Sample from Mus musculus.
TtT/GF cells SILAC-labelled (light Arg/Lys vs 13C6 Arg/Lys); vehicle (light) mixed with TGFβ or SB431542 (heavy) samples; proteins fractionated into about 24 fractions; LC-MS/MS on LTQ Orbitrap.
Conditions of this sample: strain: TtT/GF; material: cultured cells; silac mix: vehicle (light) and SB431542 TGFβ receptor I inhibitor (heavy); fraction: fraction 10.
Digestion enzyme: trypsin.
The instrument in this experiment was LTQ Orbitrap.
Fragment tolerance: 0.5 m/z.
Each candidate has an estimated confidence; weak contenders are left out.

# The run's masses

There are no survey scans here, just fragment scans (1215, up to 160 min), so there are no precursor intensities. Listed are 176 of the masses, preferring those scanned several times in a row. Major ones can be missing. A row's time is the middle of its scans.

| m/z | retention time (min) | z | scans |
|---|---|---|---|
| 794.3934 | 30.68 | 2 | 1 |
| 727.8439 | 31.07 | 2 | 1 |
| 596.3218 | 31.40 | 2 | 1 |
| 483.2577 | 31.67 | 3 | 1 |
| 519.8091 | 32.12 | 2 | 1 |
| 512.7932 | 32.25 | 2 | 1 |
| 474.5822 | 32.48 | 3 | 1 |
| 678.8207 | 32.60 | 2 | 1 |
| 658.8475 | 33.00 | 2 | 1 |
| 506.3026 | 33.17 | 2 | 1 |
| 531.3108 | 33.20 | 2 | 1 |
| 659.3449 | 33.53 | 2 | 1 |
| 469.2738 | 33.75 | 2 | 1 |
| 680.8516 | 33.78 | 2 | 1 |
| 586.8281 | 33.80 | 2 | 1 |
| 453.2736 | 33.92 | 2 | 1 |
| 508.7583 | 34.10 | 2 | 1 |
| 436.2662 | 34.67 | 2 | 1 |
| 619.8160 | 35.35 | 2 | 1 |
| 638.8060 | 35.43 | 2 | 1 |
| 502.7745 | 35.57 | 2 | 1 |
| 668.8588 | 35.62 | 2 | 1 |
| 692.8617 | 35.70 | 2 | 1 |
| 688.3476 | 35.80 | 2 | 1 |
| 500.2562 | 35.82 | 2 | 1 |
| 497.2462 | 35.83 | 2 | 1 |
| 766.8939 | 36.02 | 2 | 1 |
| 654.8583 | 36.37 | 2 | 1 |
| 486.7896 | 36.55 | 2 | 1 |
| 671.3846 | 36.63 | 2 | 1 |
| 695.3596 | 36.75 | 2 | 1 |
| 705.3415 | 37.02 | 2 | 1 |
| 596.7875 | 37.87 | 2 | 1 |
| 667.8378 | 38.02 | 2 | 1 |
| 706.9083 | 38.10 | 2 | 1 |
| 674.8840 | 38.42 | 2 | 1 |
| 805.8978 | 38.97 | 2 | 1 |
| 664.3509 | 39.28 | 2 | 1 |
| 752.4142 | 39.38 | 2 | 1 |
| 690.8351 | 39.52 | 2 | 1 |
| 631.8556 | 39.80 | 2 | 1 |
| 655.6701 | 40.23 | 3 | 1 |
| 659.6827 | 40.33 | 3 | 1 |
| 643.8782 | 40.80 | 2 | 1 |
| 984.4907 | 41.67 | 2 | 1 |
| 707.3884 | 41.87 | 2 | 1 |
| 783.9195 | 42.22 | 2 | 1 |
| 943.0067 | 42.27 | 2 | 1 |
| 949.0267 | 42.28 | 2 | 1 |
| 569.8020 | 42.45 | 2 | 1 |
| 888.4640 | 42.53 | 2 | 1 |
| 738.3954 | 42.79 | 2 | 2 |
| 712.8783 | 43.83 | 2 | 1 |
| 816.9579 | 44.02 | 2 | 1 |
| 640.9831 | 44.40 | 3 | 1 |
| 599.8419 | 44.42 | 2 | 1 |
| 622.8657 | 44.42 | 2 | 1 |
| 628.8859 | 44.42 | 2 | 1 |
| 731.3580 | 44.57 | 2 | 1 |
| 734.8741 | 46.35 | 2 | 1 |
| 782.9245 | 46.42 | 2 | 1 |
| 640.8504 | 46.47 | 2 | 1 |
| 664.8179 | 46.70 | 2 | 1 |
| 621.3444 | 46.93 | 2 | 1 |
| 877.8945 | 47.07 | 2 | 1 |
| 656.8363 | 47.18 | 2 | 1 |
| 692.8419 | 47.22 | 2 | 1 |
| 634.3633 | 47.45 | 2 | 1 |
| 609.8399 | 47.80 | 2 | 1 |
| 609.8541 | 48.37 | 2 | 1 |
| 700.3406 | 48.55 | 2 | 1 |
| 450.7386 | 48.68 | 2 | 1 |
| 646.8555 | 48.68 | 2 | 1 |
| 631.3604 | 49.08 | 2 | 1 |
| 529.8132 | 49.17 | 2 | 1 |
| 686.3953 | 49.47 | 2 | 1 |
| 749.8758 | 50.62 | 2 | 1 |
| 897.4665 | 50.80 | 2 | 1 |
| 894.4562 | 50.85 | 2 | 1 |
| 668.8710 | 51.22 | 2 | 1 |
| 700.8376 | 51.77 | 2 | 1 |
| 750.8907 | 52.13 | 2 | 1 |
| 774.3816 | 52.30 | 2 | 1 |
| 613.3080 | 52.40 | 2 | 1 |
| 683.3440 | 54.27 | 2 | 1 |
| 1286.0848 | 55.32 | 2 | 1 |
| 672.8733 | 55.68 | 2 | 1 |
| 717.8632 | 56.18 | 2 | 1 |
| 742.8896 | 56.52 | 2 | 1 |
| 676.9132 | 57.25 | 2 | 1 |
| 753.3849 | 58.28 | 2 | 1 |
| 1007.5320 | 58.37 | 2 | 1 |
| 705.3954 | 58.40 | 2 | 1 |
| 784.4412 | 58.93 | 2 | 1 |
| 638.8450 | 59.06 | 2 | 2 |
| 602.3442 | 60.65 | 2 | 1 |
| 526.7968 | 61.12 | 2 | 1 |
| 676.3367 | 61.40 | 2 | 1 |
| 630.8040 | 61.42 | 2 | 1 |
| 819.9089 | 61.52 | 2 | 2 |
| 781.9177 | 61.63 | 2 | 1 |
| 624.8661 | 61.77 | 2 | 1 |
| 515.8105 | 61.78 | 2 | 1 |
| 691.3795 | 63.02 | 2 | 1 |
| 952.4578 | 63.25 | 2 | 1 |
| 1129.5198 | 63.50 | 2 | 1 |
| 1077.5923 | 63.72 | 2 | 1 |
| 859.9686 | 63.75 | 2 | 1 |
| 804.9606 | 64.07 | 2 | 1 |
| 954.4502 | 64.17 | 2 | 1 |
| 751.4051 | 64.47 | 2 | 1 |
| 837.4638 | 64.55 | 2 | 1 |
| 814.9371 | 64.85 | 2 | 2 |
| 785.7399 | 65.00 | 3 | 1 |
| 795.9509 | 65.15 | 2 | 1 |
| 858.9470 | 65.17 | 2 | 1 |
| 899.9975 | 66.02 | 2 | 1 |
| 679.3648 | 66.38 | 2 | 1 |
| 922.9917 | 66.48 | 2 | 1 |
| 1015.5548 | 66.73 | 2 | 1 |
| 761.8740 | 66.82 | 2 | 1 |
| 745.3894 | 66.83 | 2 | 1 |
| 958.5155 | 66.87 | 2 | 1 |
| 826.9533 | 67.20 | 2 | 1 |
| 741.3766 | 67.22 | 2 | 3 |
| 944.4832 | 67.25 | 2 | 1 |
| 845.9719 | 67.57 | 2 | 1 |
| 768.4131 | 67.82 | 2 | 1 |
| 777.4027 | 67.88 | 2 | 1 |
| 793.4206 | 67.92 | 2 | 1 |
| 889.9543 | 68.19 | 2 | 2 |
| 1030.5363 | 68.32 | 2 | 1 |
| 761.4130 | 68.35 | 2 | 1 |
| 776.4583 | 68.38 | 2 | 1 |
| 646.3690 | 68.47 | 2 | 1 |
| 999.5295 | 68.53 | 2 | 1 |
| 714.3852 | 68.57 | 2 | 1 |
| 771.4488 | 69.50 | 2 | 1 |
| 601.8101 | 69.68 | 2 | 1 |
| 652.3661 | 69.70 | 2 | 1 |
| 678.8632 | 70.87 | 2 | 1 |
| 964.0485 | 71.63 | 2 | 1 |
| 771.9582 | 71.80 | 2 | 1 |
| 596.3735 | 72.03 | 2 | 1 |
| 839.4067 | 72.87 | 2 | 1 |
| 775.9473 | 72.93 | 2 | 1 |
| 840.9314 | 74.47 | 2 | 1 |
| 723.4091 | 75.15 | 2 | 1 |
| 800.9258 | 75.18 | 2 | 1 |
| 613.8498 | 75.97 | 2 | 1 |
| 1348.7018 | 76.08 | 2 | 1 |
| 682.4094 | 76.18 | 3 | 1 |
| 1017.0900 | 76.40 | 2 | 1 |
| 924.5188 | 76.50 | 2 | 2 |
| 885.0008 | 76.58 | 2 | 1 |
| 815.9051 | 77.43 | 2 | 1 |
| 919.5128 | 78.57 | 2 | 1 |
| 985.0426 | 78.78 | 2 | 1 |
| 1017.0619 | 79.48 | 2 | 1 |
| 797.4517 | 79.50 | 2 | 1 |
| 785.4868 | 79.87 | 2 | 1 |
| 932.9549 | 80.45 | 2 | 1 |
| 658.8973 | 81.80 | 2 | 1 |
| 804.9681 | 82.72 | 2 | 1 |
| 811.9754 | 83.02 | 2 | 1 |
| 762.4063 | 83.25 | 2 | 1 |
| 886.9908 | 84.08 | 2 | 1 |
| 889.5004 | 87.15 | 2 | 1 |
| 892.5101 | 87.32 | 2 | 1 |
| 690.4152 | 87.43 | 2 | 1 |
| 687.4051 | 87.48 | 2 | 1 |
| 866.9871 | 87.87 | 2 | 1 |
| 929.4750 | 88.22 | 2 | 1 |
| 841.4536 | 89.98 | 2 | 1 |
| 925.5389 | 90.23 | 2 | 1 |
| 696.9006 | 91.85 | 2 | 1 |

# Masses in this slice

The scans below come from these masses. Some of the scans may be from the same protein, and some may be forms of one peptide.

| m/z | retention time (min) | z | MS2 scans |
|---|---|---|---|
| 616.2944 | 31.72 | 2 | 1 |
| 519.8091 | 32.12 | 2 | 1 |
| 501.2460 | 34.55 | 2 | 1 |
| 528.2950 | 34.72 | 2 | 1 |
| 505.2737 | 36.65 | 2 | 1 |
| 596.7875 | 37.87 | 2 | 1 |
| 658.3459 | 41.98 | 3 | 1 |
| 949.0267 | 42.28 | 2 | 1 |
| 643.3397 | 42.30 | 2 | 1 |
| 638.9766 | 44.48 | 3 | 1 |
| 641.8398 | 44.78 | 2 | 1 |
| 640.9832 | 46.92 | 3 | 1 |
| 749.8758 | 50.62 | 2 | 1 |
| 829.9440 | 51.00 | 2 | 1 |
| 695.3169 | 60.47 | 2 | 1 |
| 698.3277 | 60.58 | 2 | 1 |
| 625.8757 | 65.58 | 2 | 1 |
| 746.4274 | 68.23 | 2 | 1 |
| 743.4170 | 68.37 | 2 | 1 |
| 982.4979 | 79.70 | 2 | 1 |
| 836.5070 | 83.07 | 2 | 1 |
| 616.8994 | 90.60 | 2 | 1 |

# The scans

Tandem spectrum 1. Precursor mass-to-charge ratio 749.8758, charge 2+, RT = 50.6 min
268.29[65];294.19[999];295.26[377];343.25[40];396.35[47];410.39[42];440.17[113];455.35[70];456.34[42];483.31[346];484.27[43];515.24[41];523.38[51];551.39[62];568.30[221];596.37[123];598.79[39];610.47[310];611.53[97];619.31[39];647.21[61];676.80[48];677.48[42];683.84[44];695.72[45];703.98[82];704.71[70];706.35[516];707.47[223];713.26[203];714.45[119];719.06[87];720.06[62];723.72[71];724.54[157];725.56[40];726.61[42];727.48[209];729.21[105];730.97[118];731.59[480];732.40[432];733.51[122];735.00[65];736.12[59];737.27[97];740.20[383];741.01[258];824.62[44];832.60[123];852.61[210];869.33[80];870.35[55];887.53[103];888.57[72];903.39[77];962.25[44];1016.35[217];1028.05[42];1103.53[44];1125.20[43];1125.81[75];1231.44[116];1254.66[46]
Peak labels:
ion	m/z
y2	268.29
y3	396.35
y4	483.31
y5	596.37
y6	724.54
y7	852.61
y10	1254.66
b5	647.21
b7	903.39
b8	1016.35
b9	1103.53
b10	1231.44
a5	619.31
y4 isotope	484.27
y6 isotope	725.56
Best hit: MIEC(+57.02)IQQLSQSR(+6.02) [high]
Protein: Deoxynucleoside triphosphate triphosphohydrolase SAMHD1 (Samhd1, Q60710)

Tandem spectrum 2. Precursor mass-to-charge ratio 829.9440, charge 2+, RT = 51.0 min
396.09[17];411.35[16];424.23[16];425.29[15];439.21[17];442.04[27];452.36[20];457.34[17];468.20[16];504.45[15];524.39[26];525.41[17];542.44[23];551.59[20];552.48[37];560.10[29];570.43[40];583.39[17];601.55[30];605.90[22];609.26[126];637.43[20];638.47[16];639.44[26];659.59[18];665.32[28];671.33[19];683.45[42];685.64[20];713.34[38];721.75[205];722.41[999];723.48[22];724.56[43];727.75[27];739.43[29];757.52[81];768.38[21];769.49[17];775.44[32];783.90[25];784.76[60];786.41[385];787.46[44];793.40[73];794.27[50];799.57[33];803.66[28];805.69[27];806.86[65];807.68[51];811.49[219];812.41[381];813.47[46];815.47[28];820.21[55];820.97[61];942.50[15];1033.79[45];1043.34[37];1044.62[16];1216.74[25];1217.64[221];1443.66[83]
Peak labels:
ion	m/z
y5	637.43
y6	724.56
y9	1033.79
y11	1217.64
y13	1443.66
y13++	722.41
y14++	786.41
b4	442.04
b6-NH3	609.26
p-H2O++	820.97
Best hit: SQPEPSPVLSQLSQR(+6.02) [high]
Protein: Ubiquitin-associated protein 2 (Ubap2, Q91VX2)

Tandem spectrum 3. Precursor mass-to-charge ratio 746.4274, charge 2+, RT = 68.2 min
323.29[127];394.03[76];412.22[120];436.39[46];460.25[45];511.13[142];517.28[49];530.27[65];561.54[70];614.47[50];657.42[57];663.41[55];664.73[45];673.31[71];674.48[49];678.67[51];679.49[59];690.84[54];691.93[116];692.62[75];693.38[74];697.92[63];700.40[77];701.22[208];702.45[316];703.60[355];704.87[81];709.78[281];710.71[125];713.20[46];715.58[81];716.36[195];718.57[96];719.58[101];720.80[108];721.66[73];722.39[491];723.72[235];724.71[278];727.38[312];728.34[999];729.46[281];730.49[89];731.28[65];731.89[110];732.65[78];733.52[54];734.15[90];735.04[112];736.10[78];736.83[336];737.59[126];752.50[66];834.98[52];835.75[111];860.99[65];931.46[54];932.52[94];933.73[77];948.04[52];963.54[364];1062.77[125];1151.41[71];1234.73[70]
Peak labels:
ion	m/z
y3	323.29
y4	436.39
y7	722.39
y8	835.75
y9	963.54
y10	1062.77
y12	1234.73
b6	657.42
b4-H2O	412.22
b5-H2O	511.13
b7-H2O	752.50
Best hit: EQTAVQISQALGLK(+6.02) [high]
Protein: R86 (Serpinb9b, Q9DAV6)

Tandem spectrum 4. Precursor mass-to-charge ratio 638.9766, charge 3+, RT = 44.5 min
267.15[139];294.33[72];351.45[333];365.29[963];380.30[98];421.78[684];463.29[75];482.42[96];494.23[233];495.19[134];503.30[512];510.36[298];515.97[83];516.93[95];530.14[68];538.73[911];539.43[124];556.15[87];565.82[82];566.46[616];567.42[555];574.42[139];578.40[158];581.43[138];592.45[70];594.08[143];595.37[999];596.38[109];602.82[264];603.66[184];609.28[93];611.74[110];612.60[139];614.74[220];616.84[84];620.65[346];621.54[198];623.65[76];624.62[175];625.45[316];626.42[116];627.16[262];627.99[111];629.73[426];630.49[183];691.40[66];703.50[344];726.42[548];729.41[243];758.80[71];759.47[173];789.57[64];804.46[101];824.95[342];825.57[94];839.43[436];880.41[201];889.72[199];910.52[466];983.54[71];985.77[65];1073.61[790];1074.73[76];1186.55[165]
Peak labels:
ion	m/z
y4	510.36
y5	625.45
y6	726.42
y7	839.43
y8	910.52
y9	1073.61
y10	1186.55
y10++	594.08
y13++	759.47
y14++	824.95
y15++	889.72
b2	267.15
b5	592.45
b6	729.41
b6++	365.29
b7++	421.78
b9++	538.73
b10++	595.37
b12++	703.50
b14++	789.57
b3-H2O	380.30
b8++ or b13+++	503.30
y5 isotope	626.42
y9 isotope	1074.73
Best hit: HEMPPHIYAITDTAYR [high]
Protein: Myosin-9 (Myh9, Q8VDD5)

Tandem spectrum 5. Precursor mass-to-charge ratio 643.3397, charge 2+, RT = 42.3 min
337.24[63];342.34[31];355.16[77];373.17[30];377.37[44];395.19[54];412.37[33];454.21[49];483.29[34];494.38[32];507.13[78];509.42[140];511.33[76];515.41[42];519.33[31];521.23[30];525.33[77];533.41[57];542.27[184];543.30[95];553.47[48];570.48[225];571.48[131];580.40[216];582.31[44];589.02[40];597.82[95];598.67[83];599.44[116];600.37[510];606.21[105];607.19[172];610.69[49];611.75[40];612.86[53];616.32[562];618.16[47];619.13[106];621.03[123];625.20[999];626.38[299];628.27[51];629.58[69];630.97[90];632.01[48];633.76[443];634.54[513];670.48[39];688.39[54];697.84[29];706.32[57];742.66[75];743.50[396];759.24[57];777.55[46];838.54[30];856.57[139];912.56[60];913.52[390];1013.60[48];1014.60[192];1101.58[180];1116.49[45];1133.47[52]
Peak labels:
ion	m/z
y3	395.19
y4	509.42
y5	580.40
y6	743.50
y7	856.57
y8	913.52
y9	1014.60
y10	1101.58
b4	373.17
b7	706.32
b8	777.55
y3-H2O	377.37
y7-H2O	838.54
b4-H2O	355.16
b5-H2O	412.37
b6-H2O	525.33
b7-H2O	688.39
b11-NH3	1116.49
p-H2O++	634.54
Best hit: SPSTGLYANLEK(+6.02) [high]
Protein: NAD-dependent protein deacetylase sirtuin-2 (Sirt2, Q8VDQ8)

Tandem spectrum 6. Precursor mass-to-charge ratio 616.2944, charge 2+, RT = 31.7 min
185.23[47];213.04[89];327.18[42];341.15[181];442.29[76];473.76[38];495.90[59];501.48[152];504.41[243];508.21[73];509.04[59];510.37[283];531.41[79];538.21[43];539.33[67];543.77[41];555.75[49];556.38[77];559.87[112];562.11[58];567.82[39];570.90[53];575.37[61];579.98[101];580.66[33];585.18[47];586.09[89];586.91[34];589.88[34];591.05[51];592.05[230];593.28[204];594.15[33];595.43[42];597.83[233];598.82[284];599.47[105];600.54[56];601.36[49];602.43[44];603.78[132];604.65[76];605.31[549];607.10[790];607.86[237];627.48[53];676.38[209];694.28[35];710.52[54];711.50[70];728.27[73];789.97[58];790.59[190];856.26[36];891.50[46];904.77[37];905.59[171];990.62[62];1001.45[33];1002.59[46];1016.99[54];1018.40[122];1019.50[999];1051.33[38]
Peak labels:
ion	m/z
y2	341.15
y3	504.41
y4	605.31
y5	676.38
y6	790.59
y7	905.59
y8	1019.50
y8++	510.37
y9++	559.87
b2	213.04
b3	327.18
b4	442.29
b5	556.38
b6	627.48
b7	728.27
b8	891.50
y8-H2O	1001.45
y8-H2O++	501.48
b5-H2O	538.21
b5-NH3	539.33
b7-H2O	710.52
b7-NH3	711.50
a2	185.23
a6	599.47
p-H2O++	607.10
Best hit: IVNDNATYC(+57.02)R(+6.02) [high]
Protein: Nucleolar protein 56 (Nop56, Q9D6Z1)

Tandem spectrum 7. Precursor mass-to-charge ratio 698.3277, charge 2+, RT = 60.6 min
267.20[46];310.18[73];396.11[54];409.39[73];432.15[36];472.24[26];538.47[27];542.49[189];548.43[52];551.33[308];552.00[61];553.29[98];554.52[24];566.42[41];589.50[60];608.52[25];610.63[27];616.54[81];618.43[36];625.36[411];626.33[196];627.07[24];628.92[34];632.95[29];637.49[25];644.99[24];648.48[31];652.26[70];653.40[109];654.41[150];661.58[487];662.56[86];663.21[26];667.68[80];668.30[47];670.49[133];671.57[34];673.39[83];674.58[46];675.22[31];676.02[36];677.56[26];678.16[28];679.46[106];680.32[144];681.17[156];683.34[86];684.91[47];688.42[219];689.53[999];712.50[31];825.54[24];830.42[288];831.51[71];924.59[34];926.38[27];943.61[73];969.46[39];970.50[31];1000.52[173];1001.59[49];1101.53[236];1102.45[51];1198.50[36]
Peak labels:
ion	m/z
y2	310.18
y3	409.39
y5	670.49
y6	830.42
y7	943.61
y7++	472.24
y8	1000.52
y9	1101.53
y9++	551.33
y10++	632.95
b3	396.11
b5	566.42
y5-NH3	653.40
y9-H2O++	542.49
b8-H2O	969.46
b10-NH3	1198.50
a2	267.20
p-H2O++	689.53
y5 isotope	671.57
y6 isotope	831.51
y8 isotope	1001.59
y9 isotope	1102.45
Best hit: MYTGLC(+57.02)NFVER(+6.02) [high]
Protein: Metalloproteinase inhibitor 3 (Timp3, P39876)

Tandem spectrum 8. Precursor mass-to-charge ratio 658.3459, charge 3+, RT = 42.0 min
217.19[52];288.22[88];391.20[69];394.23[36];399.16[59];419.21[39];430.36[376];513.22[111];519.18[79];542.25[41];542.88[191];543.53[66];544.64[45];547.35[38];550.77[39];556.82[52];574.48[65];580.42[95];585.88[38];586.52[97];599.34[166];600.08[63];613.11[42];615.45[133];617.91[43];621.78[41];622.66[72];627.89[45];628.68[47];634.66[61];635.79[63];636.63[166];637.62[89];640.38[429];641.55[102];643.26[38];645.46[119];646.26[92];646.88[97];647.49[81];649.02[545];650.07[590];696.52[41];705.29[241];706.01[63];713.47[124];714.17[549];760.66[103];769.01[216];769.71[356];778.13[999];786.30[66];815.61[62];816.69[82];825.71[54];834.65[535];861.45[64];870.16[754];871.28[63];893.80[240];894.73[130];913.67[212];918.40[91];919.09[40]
Peak labels:
ion	m/z
y9++	542.88
y10++	599.34
y11++	650.07
y12++	714.17
y13++	778.13
y14++	834.65
y15++	870.16
y15+++	580.42
y16++	913.67
b4	419.21
b5	547.35
y13-H2O++	769.01
b2-H2O	217.19
b3-H2O	288.22
Best hit: FSALQQTLPAENTDNR(+6.02)R(+6.02) [high]
Protein: Eukaryotic translation initiation factor 4 gamma 1 (Eif4g1, Q6NZJ6)

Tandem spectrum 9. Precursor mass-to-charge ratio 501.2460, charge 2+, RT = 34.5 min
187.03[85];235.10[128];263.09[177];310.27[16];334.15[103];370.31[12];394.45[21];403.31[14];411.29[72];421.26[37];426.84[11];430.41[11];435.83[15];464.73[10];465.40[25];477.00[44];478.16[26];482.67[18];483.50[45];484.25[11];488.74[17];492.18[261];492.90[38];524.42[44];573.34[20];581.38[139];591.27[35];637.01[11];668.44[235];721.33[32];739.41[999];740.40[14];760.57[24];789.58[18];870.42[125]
Peak labels:
ion	m/z
y3	411.29
y4	524.42
y5	581.38
y6	668.44
y7	739.41
y8	870.42
b2	263.09
b3	334.15
b4	421.26
b5	478.16
b6	591.27
y7-H2O	721.33
b6-H2O	573.34
a2	235.10
p-H2O++	492.18
y7 isotope	740.40
Best hit: MMASGLTER(+6.02) [high]
Protein: ATP-binding cassette sub-family F member 2 (Abcf2, Q99LE6)

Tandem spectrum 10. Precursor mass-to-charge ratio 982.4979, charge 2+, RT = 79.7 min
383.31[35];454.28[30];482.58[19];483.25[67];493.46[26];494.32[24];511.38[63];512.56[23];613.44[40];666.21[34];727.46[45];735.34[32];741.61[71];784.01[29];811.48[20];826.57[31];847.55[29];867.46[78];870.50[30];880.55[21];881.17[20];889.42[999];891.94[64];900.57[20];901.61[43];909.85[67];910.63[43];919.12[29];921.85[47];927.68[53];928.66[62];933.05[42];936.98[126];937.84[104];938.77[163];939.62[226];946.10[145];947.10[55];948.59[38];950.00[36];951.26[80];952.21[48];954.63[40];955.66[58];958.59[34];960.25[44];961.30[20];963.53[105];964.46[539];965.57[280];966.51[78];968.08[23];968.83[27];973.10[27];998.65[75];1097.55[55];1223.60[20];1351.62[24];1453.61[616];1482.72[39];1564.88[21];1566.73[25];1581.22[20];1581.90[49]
Peak labels:
ion	m/z
y3	383.31
y5	613.44
y7	741.61
y8	870.50
y9	998.65
y10	1097.55
y13	1453.61
y13++	727.46
y14	1566.73
y14++	784.01
y16++	889.42
y17++	933.05
b5	511.38
b8	867.46
b11	1223.60
b13	1351.62
b14	1482.72
b15	1581.90
b5-H2O	493.46
b9-H2O	948.59
b15-NH3	1564.88
a5	483.25
b5 isotope	512.56
Best hit: VSPNLPC(+57.02)VVQEGAMVMAR(+6.02) [high]
Protein: Pyrroline-5-carboxylate reductase 3 (Pycr3, Q9DCC4)

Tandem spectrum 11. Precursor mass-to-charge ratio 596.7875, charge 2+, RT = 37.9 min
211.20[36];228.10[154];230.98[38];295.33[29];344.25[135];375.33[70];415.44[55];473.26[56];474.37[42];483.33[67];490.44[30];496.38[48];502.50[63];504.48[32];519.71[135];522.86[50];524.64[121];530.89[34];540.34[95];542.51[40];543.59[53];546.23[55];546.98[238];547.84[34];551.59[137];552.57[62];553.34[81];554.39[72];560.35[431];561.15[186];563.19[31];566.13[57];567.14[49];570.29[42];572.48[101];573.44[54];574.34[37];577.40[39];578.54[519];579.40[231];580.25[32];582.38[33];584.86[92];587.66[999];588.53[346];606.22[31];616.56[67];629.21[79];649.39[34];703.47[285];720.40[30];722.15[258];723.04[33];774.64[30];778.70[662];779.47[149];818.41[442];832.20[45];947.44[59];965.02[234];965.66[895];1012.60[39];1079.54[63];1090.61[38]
Peak labels:
ion	m/z
y2	344.25
y3	415.44
y4	502.50
y6	703.47
y7	818.41
y8	965.66
y8++	483.33
y9	1079.54
y9++	540.34
b2	228.10
b3	375.33
b4	490.44
b5	577.40
b9	1012.60
y8-H2O	947.44
b2-NH3	211.20
b4-NH3	473.26
b5-NH3	560.35
p-H2O++	587.66
b5-NH3 isotope	561.15
Best hit: INFDSNSAYR(+6.02) [high]
Protein: Succinate--CoA ligase [ADP-forming] subunit beta, mitochondrial (Sucla2, Q9Z2I9)

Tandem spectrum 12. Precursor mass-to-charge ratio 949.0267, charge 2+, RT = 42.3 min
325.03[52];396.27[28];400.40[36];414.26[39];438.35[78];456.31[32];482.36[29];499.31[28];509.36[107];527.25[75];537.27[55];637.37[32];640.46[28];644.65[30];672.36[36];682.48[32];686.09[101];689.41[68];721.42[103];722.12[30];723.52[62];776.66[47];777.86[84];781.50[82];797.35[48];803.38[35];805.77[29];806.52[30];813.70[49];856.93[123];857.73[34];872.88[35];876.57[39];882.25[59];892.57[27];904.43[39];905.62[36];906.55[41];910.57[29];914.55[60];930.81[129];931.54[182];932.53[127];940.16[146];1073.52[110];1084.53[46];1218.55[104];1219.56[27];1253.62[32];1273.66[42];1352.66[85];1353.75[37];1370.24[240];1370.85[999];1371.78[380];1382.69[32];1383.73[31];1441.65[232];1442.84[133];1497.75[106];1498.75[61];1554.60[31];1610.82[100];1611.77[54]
Peak labels:
ion	m/z
y3	400.40
y6	781.50
y7	910.57
y8	1073.52
y8++	537.27
y10	1273.66
y10++	637.37
y11	1370.85
y11++	686.09
y12	1441.65
y12++	721.42
y13++	777.86
y15++	856.93
b5	456.31
b6	527.25
b12	1253.62
b13	1382.69
b14	1497.75
b15	1610.82
y11-H2O	1352.66
b4-H2O	325.03
b5-H2O	438.35
b6-H2O	509.36
b9-H2O	806.52
a6	499.31
p-H2O++	940.16
y11 isotope	1371.78
b13 isotope	1383.73
y12 isotope	1442.84
b14 isotope	1498.75
b15 isotope	1611.77
Best hit: LASALAPSIYEHEDIK(+6.02)K(+6.02) [high]
Protein: DNA replication licensing factor MCM4 (Mcm4, P49717)

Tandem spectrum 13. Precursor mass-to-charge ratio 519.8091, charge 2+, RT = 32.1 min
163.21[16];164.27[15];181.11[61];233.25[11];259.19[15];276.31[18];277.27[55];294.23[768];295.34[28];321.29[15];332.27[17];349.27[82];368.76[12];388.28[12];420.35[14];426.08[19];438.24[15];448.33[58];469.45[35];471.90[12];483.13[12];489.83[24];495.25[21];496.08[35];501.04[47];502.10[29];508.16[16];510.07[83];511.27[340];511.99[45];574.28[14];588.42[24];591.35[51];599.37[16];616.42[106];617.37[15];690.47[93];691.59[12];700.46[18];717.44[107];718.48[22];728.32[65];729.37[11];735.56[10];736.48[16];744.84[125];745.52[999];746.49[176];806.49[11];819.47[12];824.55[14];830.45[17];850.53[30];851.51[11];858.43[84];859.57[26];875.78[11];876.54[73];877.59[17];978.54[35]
Peak labels:
ion	m/z
y1	181.11
y2	294.23
y5	591.35
y6	690.47
y8	876.54
b3	349.27
b4	448.33
b6	616.42
b7	745.52
b8	858.43
y2-NH3	277.27
b7-NH3	728.32
a6	588.42
a7	717.44
p-H2O++	511.27
b6 isotope	617.37
y6 isotope	691.59
b7-NH3 isotope	729.37
b7 isotope	746.49
y8 isotope	877.59
Best hit: R(+6.02)GEVPAELR(+6.02) [high]
Protein: NSFL1 cofactor p47 (Nsfl1c, Q9CZ44)

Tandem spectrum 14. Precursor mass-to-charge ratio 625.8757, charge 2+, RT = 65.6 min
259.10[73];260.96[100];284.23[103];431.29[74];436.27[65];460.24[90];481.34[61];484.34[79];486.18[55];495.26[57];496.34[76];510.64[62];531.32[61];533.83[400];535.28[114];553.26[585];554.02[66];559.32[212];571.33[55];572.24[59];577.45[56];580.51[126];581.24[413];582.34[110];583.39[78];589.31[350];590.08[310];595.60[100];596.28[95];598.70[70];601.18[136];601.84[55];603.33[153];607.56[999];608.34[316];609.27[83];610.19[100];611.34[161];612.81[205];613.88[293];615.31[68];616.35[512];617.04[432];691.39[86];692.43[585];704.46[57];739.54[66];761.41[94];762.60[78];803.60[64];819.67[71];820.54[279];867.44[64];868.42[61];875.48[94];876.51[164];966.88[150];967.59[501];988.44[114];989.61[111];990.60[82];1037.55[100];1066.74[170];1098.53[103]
Peak labels:
ion	m/z
y4	496.34
y6	692.43
y7	820.54
y8	967.59
y8++	484.34
y9	1066.74
y9++	533.83
b3	284.23
b4	431.29
b5	559.32
b10	1098.53
y5-H2O	577.45
a5	531.32
p-H2O++	617.04
Best hit: ALVFQPVTELK(+6.02) [high]
Protein: ATP-dependent 6-phosphofructokinase, muscle type (Pfkm, P47857)

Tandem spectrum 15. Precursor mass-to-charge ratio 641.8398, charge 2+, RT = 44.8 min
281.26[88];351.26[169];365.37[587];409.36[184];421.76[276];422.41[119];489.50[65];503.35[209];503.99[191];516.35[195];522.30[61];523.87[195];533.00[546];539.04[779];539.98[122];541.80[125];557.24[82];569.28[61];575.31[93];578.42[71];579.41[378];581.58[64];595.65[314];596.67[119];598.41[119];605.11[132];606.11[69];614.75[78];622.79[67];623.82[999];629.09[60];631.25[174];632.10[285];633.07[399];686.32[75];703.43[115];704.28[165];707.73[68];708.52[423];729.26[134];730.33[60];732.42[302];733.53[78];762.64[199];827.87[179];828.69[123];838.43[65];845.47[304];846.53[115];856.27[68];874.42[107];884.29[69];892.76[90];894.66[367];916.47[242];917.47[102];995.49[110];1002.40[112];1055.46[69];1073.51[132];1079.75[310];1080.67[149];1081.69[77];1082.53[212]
Peak labels:
ion	m/z
y3	281.26
y4	409.36
y5	522.30
y6	579.41
y7	708.52
y8	894.66
y9	995.49
y10	1082.53
y10++	541.80
b5	575.31
b6	704.28
b8	874.42
b10	1073.51
y9-H2O++	489.50
b6-H2O	686.32
b10-H2O	1055.46
p-H2O++	633.07
Best hit: LSSTWEGIQAGK(+6.02) [high]
Protein: Transaldolase (Taldo1, Q93092)

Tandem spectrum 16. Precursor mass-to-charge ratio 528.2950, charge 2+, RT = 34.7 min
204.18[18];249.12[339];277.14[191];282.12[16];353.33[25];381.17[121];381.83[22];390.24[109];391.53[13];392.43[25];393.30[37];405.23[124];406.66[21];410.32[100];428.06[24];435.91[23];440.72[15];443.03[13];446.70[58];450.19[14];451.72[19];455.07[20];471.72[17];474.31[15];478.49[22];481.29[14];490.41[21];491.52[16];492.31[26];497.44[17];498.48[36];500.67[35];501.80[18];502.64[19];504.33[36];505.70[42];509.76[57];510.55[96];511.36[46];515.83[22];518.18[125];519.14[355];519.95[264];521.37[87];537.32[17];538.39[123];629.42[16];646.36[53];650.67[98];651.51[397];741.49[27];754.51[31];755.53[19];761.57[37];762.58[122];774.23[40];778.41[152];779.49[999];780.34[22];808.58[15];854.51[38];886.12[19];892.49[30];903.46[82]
Peak labels:
ion	m/z
y3	410.32
y4	538.39
y5	651.51
y6	779.49
y6++	390.24
y7	892.49
b2	277.14
b3	405.23
b4	518.18
b5	646.36
b6	774.23
b7	903.46
y3-NH3	393.30
y4-NH3	521.37
y6-H2O	761.57
a2	249.12
a4	490.41
p-H2O++	519.14
y6 isotope	780.34
Best hit: YLQLQQEK(+6.02) [high]
Protein: Golgi integral membrane protein 4 (Golim4, D3YVW2)

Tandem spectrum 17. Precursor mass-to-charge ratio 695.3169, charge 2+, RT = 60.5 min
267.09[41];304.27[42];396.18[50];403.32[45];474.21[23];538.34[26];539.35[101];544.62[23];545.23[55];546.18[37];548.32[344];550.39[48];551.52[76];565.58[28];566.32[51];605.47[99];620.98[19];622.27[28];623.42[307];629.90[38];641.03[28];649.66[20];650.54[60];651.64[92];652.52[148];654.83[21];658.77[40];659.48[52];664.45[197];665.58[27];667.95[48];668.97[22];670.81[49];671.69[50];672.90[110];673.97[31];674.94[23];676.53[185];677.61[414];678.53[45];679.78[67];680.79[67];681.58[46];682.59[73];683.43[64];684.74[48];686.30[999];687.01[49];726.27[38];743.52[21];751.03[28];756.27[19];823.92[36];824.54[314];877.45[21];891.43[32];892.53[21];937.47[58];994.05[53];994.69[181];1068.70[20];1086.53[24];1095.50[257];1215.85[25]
Relative to scan 7, this peptide measures about 6.02 Da lighter. Recurring here: that scan's b3 and b5. Shifted by that mass: that scan's y2 to 304.27, y3 to 403.32, y5 to 664.45, y6 to 824.54, y7 to 937.47.
Peak labels:
ion	m/z
y2	304.27
y3	403.32
y4	550.39
y5	664.45
y6	824.54
y7	937.47
y8	994.69
y9	1095.50
b3	396.18
b5	566.32
b6	726.27
b9	1086.53
y9-H2O++	539.35
a2	267.09
a5	538.34
y9++ or b5-H2O	548.32
p-H2O++	686.30
y5 isotope	665.58
Best hit: MYTGLC(+57.02)NFVER [high]
Protein: Metalloproteinase inhibitor 3 (Timp3, P39876)

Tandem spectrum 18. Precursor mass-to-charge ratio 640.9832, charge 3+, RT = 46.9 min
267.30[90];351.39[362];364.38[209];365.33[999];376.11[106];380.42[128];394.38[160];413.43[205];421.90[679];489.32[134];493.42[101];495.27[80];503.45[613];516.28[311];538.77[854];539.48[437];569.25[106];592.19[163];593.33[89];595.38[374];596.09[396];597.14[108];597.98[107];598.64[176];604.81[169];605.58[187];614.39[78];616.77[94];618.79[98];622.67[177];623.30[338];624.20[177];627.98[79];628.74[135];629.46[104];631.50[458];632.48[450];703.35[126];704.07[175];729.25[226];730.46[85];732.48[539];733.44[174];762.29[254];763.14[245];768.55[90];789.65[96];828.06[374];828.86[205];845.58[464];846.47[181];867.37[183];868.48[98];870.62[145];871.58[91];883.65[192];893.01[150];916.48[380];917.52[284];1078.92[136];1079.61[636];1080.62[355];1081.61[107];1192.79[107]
Relative to scan 4, this peptide measures about 6.02 Da heavier. The peaks in common include scan 4's b5, b6, b6++, b7++, b9++, b10++, b12++ and b14++. Moved by the same mass: scan 4's y4 to 516.28, y5 to 631.50, y6 to 732.48, y7 to 845.58, y8 to 916.48.
Peak labels:
ion	m/z
y4	516.28
y5	631.50
y6	732.48
y7	845.58
y8	916.48
y9	1079.61
y10	1192.79
y14++	828.06
b2	267.30
b4	495.27
b5	592.19
b6	729.25
b6++	365.33
b7++	421.90
b8++	503.45
b9++	538.77
b10++	595.38
b12++	703.35
b14++	789.65
y5-NH3	614.39
y15-H2O++	883.65
y6 isotope	733.44
y7 isotope	846.47
y8 isotope	917.52
y9 isotope	1080.62
Best hit: HEMPPHIYAITDTAYR(+6.02) [high]
Protein: Myosin-9 (Myh9, Q8VDD5)

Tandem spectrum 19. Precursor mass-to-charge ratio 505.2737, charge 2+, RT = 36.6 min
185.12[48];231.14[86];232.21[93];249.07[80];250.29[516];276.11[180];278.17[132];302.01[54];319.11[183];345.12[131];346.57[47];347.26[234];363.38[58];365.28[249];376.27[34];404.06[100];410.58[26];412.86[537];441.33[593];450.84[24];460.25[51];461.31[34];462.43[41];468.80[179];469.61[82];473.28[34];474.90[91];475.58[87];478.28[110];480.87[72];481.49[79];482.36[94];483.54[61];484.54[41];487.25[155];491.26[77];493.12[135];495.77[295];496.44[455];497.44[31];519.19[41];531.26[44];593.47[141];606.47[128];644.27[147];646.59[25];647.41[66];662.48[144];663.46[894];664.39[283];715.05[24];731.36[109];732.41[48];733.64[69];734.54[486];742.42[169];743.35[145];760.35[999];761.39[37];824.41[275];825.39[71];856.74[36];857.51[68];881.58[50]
Peak labels:
ion	m/z
y2	250.29
y3	363.38
y5	606.47
y6	663.46
y7	734.54
y8	881.58
y8++	441.33
b3	276.11
b4	347.26
b6	519.19
b7	647.41
b8	760.35
b9	857.51
y2-H2O	232.21
b8-H2O	742.42
a5	376.27
p-H2O++	496.44
y6 isotope	664.39
b8 isotope	761.39
Best hit: AGFAGDQIPK(+6.02) [high]
Protein: Alpha-centractin (Actr1a, P61164) (or a close relative)

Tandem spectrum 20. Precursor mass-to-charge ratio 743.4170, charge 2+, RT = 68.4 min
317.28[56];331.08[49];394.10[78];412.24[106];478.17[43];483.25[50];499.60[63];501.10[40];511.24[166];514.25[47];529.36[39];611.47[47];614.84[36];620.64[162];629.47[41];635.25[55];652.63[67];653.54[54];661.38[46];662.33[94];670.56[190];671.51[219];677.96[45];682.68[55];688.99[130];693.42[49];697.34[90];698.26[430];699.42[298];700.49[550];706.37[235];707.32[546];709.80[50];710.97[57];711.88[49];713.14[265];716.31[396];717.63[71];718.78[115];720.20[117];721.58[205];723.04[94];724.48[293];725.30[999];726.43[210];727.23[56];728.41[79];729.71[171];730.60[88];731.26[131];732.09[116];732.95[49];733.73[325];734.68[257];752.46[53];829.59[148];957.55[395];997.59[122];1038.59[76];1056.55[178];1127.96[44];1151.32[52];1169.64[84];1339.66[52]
Compared with scan 3, the neutral mass is about 6.02 Da lighter. Shifted by that mass: that scan's y3 to 317.28, y7 to 716.31, y8 to 829.59, y9 to 957.55.
Peak labels:
ion	m/z
y3	317.28
y6	629.47
y7	716.31
y8	829.59
y9	957.55
y12++	614.84
b5	529.36
b11	1169.64
y5-H2O	483.25
y6-H2O	611.47
b5-H2O	511.24
b7-H2O	752.46
a3	331.08
b4-H2O or y4-H2O	412.24
b10 or y10	1056.55
Best hit: EQTAVQISQALGLK [high]
Protein: R86 (Serpinb9b, Q9DAV6)

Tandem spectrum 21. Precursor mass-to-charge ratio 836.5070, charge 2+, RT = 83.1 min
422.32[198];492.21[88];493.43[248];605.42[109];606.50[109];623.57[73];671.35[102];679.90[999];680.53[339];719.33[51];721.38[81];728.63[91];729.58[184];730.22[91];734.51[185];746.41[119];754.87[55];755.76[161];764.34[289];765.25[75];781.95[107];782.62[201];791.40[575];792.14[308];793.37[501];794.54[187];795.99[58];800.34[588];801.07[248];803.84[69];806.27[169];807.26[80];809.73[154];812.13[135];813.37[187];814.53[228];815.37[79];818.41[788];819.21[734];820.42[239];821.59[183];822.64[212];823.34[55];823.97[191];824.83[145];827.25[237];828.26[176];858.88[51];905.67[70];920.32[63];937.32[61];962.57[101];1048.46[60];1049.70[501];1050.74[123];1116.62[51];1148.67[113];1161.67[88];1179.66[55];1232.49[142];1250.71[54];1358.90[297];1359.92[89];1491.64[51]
Peak labels:
ion	m/z
y3	422.32
y4	493.43
y5	606.50
y6	734.51
y8	962.57
y9	1049.70
y10	1148.67
y12	1358.90
y12++	679.90
y13++	729.58
b6	623.57
b11	1179.66
b12	1250.71
b6-H2O	605.42
b11-H2O	1161.67
y9 isotope	1050.74
y12 isotope	1359.92
Best hit: ITVPLVSEVQIAQLR(+6.02) [high]
Protein: Extended synaptotagmin-2 (Esyt2, Q3TZZ7)

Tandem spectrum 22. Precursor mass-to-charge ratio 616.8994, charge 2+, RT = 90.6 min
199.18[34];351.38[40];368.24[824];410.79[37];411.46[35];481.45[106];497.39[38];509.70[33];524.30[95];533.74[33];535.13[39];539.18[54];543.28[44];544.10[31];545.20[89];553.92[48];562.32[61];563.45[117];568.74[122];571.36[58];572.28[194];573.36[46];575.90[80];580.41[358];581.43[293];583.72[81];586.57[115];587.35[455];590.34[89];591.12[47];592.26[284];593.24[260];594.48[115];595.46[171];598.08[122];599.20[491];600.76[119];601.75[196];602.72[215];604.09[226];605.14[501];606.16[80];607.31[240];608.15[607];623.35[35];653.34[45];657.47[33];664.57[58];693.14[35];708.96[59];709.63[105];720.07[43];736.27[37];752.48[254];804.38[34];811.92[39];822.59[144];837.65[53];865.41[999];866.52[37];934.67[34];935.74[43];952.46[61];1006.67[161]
Peak labels:
ion	m/z
y3	368.24
y4	481.45
y5	580.41
y7	822.59
y9	1006.67
b4	411.46
b5	524.30
b6	653.34
b7	752.48
y5-H2O	562.32
y5-NH3	563.45
b9-H2O	934.67
a2	199.18
a8	837.65
p-H2O++	608.15
Best hit: LIALLEVLSQK(+6.02) [high]
Protein: Filamin-A (Flna, Q8BTM8) (or a close relative)

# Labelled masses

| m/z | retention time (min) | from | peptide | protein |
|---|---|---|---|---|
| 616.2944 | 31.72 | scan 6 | IVNDNATYC(+57.02)R(+6.02) | Nop56 |
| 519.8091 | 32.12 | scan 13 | R(+6.02)GEVPAELR(+6.02) | Nsfl1c |
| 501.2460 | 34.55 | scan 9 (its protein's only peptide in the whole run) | MMASGLTER(+6.02) | Abcf2 (rests on one peptide) |
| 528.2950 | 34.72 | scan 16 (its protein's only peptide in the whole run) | YLQLQQEK(+6.02) | Golim4 (rests on one peptide) |
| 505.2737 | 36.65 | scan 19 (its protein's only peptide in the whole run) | AGFAGDQIPK(+6.02) | Actr1a (or a close relative) (rests on one peptide) |
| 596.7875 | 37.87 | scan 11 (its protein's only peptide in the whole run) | INFDSNSAYR(+6.02) | Sucla2 (rests on one peptide) |
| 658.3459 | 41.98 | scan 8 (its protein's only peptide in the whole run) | FSALQQTLPAENTDNR(+6.02)R(+6.02) | Eif4g1 (rests on one peptide) |
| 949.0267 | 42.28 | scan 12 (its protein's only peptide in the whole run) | LASALAPSIYEHEDIK(+6.02)K(+6.02) | Mcm4 (rests on one peptide) |
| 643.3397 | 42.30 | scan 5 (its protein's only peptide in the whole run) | SPSTGLYANLEK(+6.02) | Sirt2 (rests on one peptide) |
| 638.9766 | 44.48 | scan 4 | HEMPPHIYAITDTAYR | Myh9 |
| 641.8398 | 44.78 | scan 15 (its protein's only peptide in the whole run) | LSSTWEGIQAGK(+6.02) | Taldo1 (rests on one peptide) |
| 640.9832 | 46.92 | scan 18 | HEMPPHIYAITDTAYR(+6.02) | Myh9 |
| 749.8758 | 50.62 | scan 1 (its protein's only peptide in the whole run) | MIEC(+57.02)IQQLSQSR(+6.02) | Samhd1 (rests on one peptide) |
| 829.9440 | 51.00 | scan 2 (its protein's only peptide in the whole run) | SQPEPSPVLSQLSQR(+6.02) | Ubap2 (rests on one peptide) |
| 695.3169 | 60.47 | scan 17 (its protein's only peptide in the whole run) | MYTGLC(+57.02)NFVER | Timp3 (rests on one peptide) |
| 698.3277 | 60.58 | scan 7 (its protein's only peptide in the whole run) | MYTGLC(+57.02)NFVER(+6.02) | Timp3 (rests on one peptide) |
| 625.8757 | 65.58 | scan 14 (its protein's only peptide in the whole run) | ALVFQPVTELK(+6.02) | Pfkm (rests on one peptide) |
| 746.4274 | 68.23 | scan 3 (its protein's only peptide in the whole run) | EQTAVQISQALGLK(+6.02) | Serpinb9b (rests on one peptide) |
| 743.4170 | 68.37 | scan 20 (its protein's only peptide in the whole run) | EQTAVQISQALGLK | Serpinb9b (rests on one peptide) |
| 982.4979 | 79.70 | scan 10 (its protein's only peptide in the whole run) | VSPNLPC(+57.02)VVQEGAMVMAR(+6.02) | Pycr3 (rests on one peptide) |
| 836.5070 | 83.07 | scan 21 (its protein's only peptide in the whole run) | ITVPLVSEVQIAQLR(+6.02) | Esyt2 (rests on one peptide) |
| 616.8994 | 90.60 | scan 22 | LIALLEVLSQK(+6.02) | Flna (or a close relative) |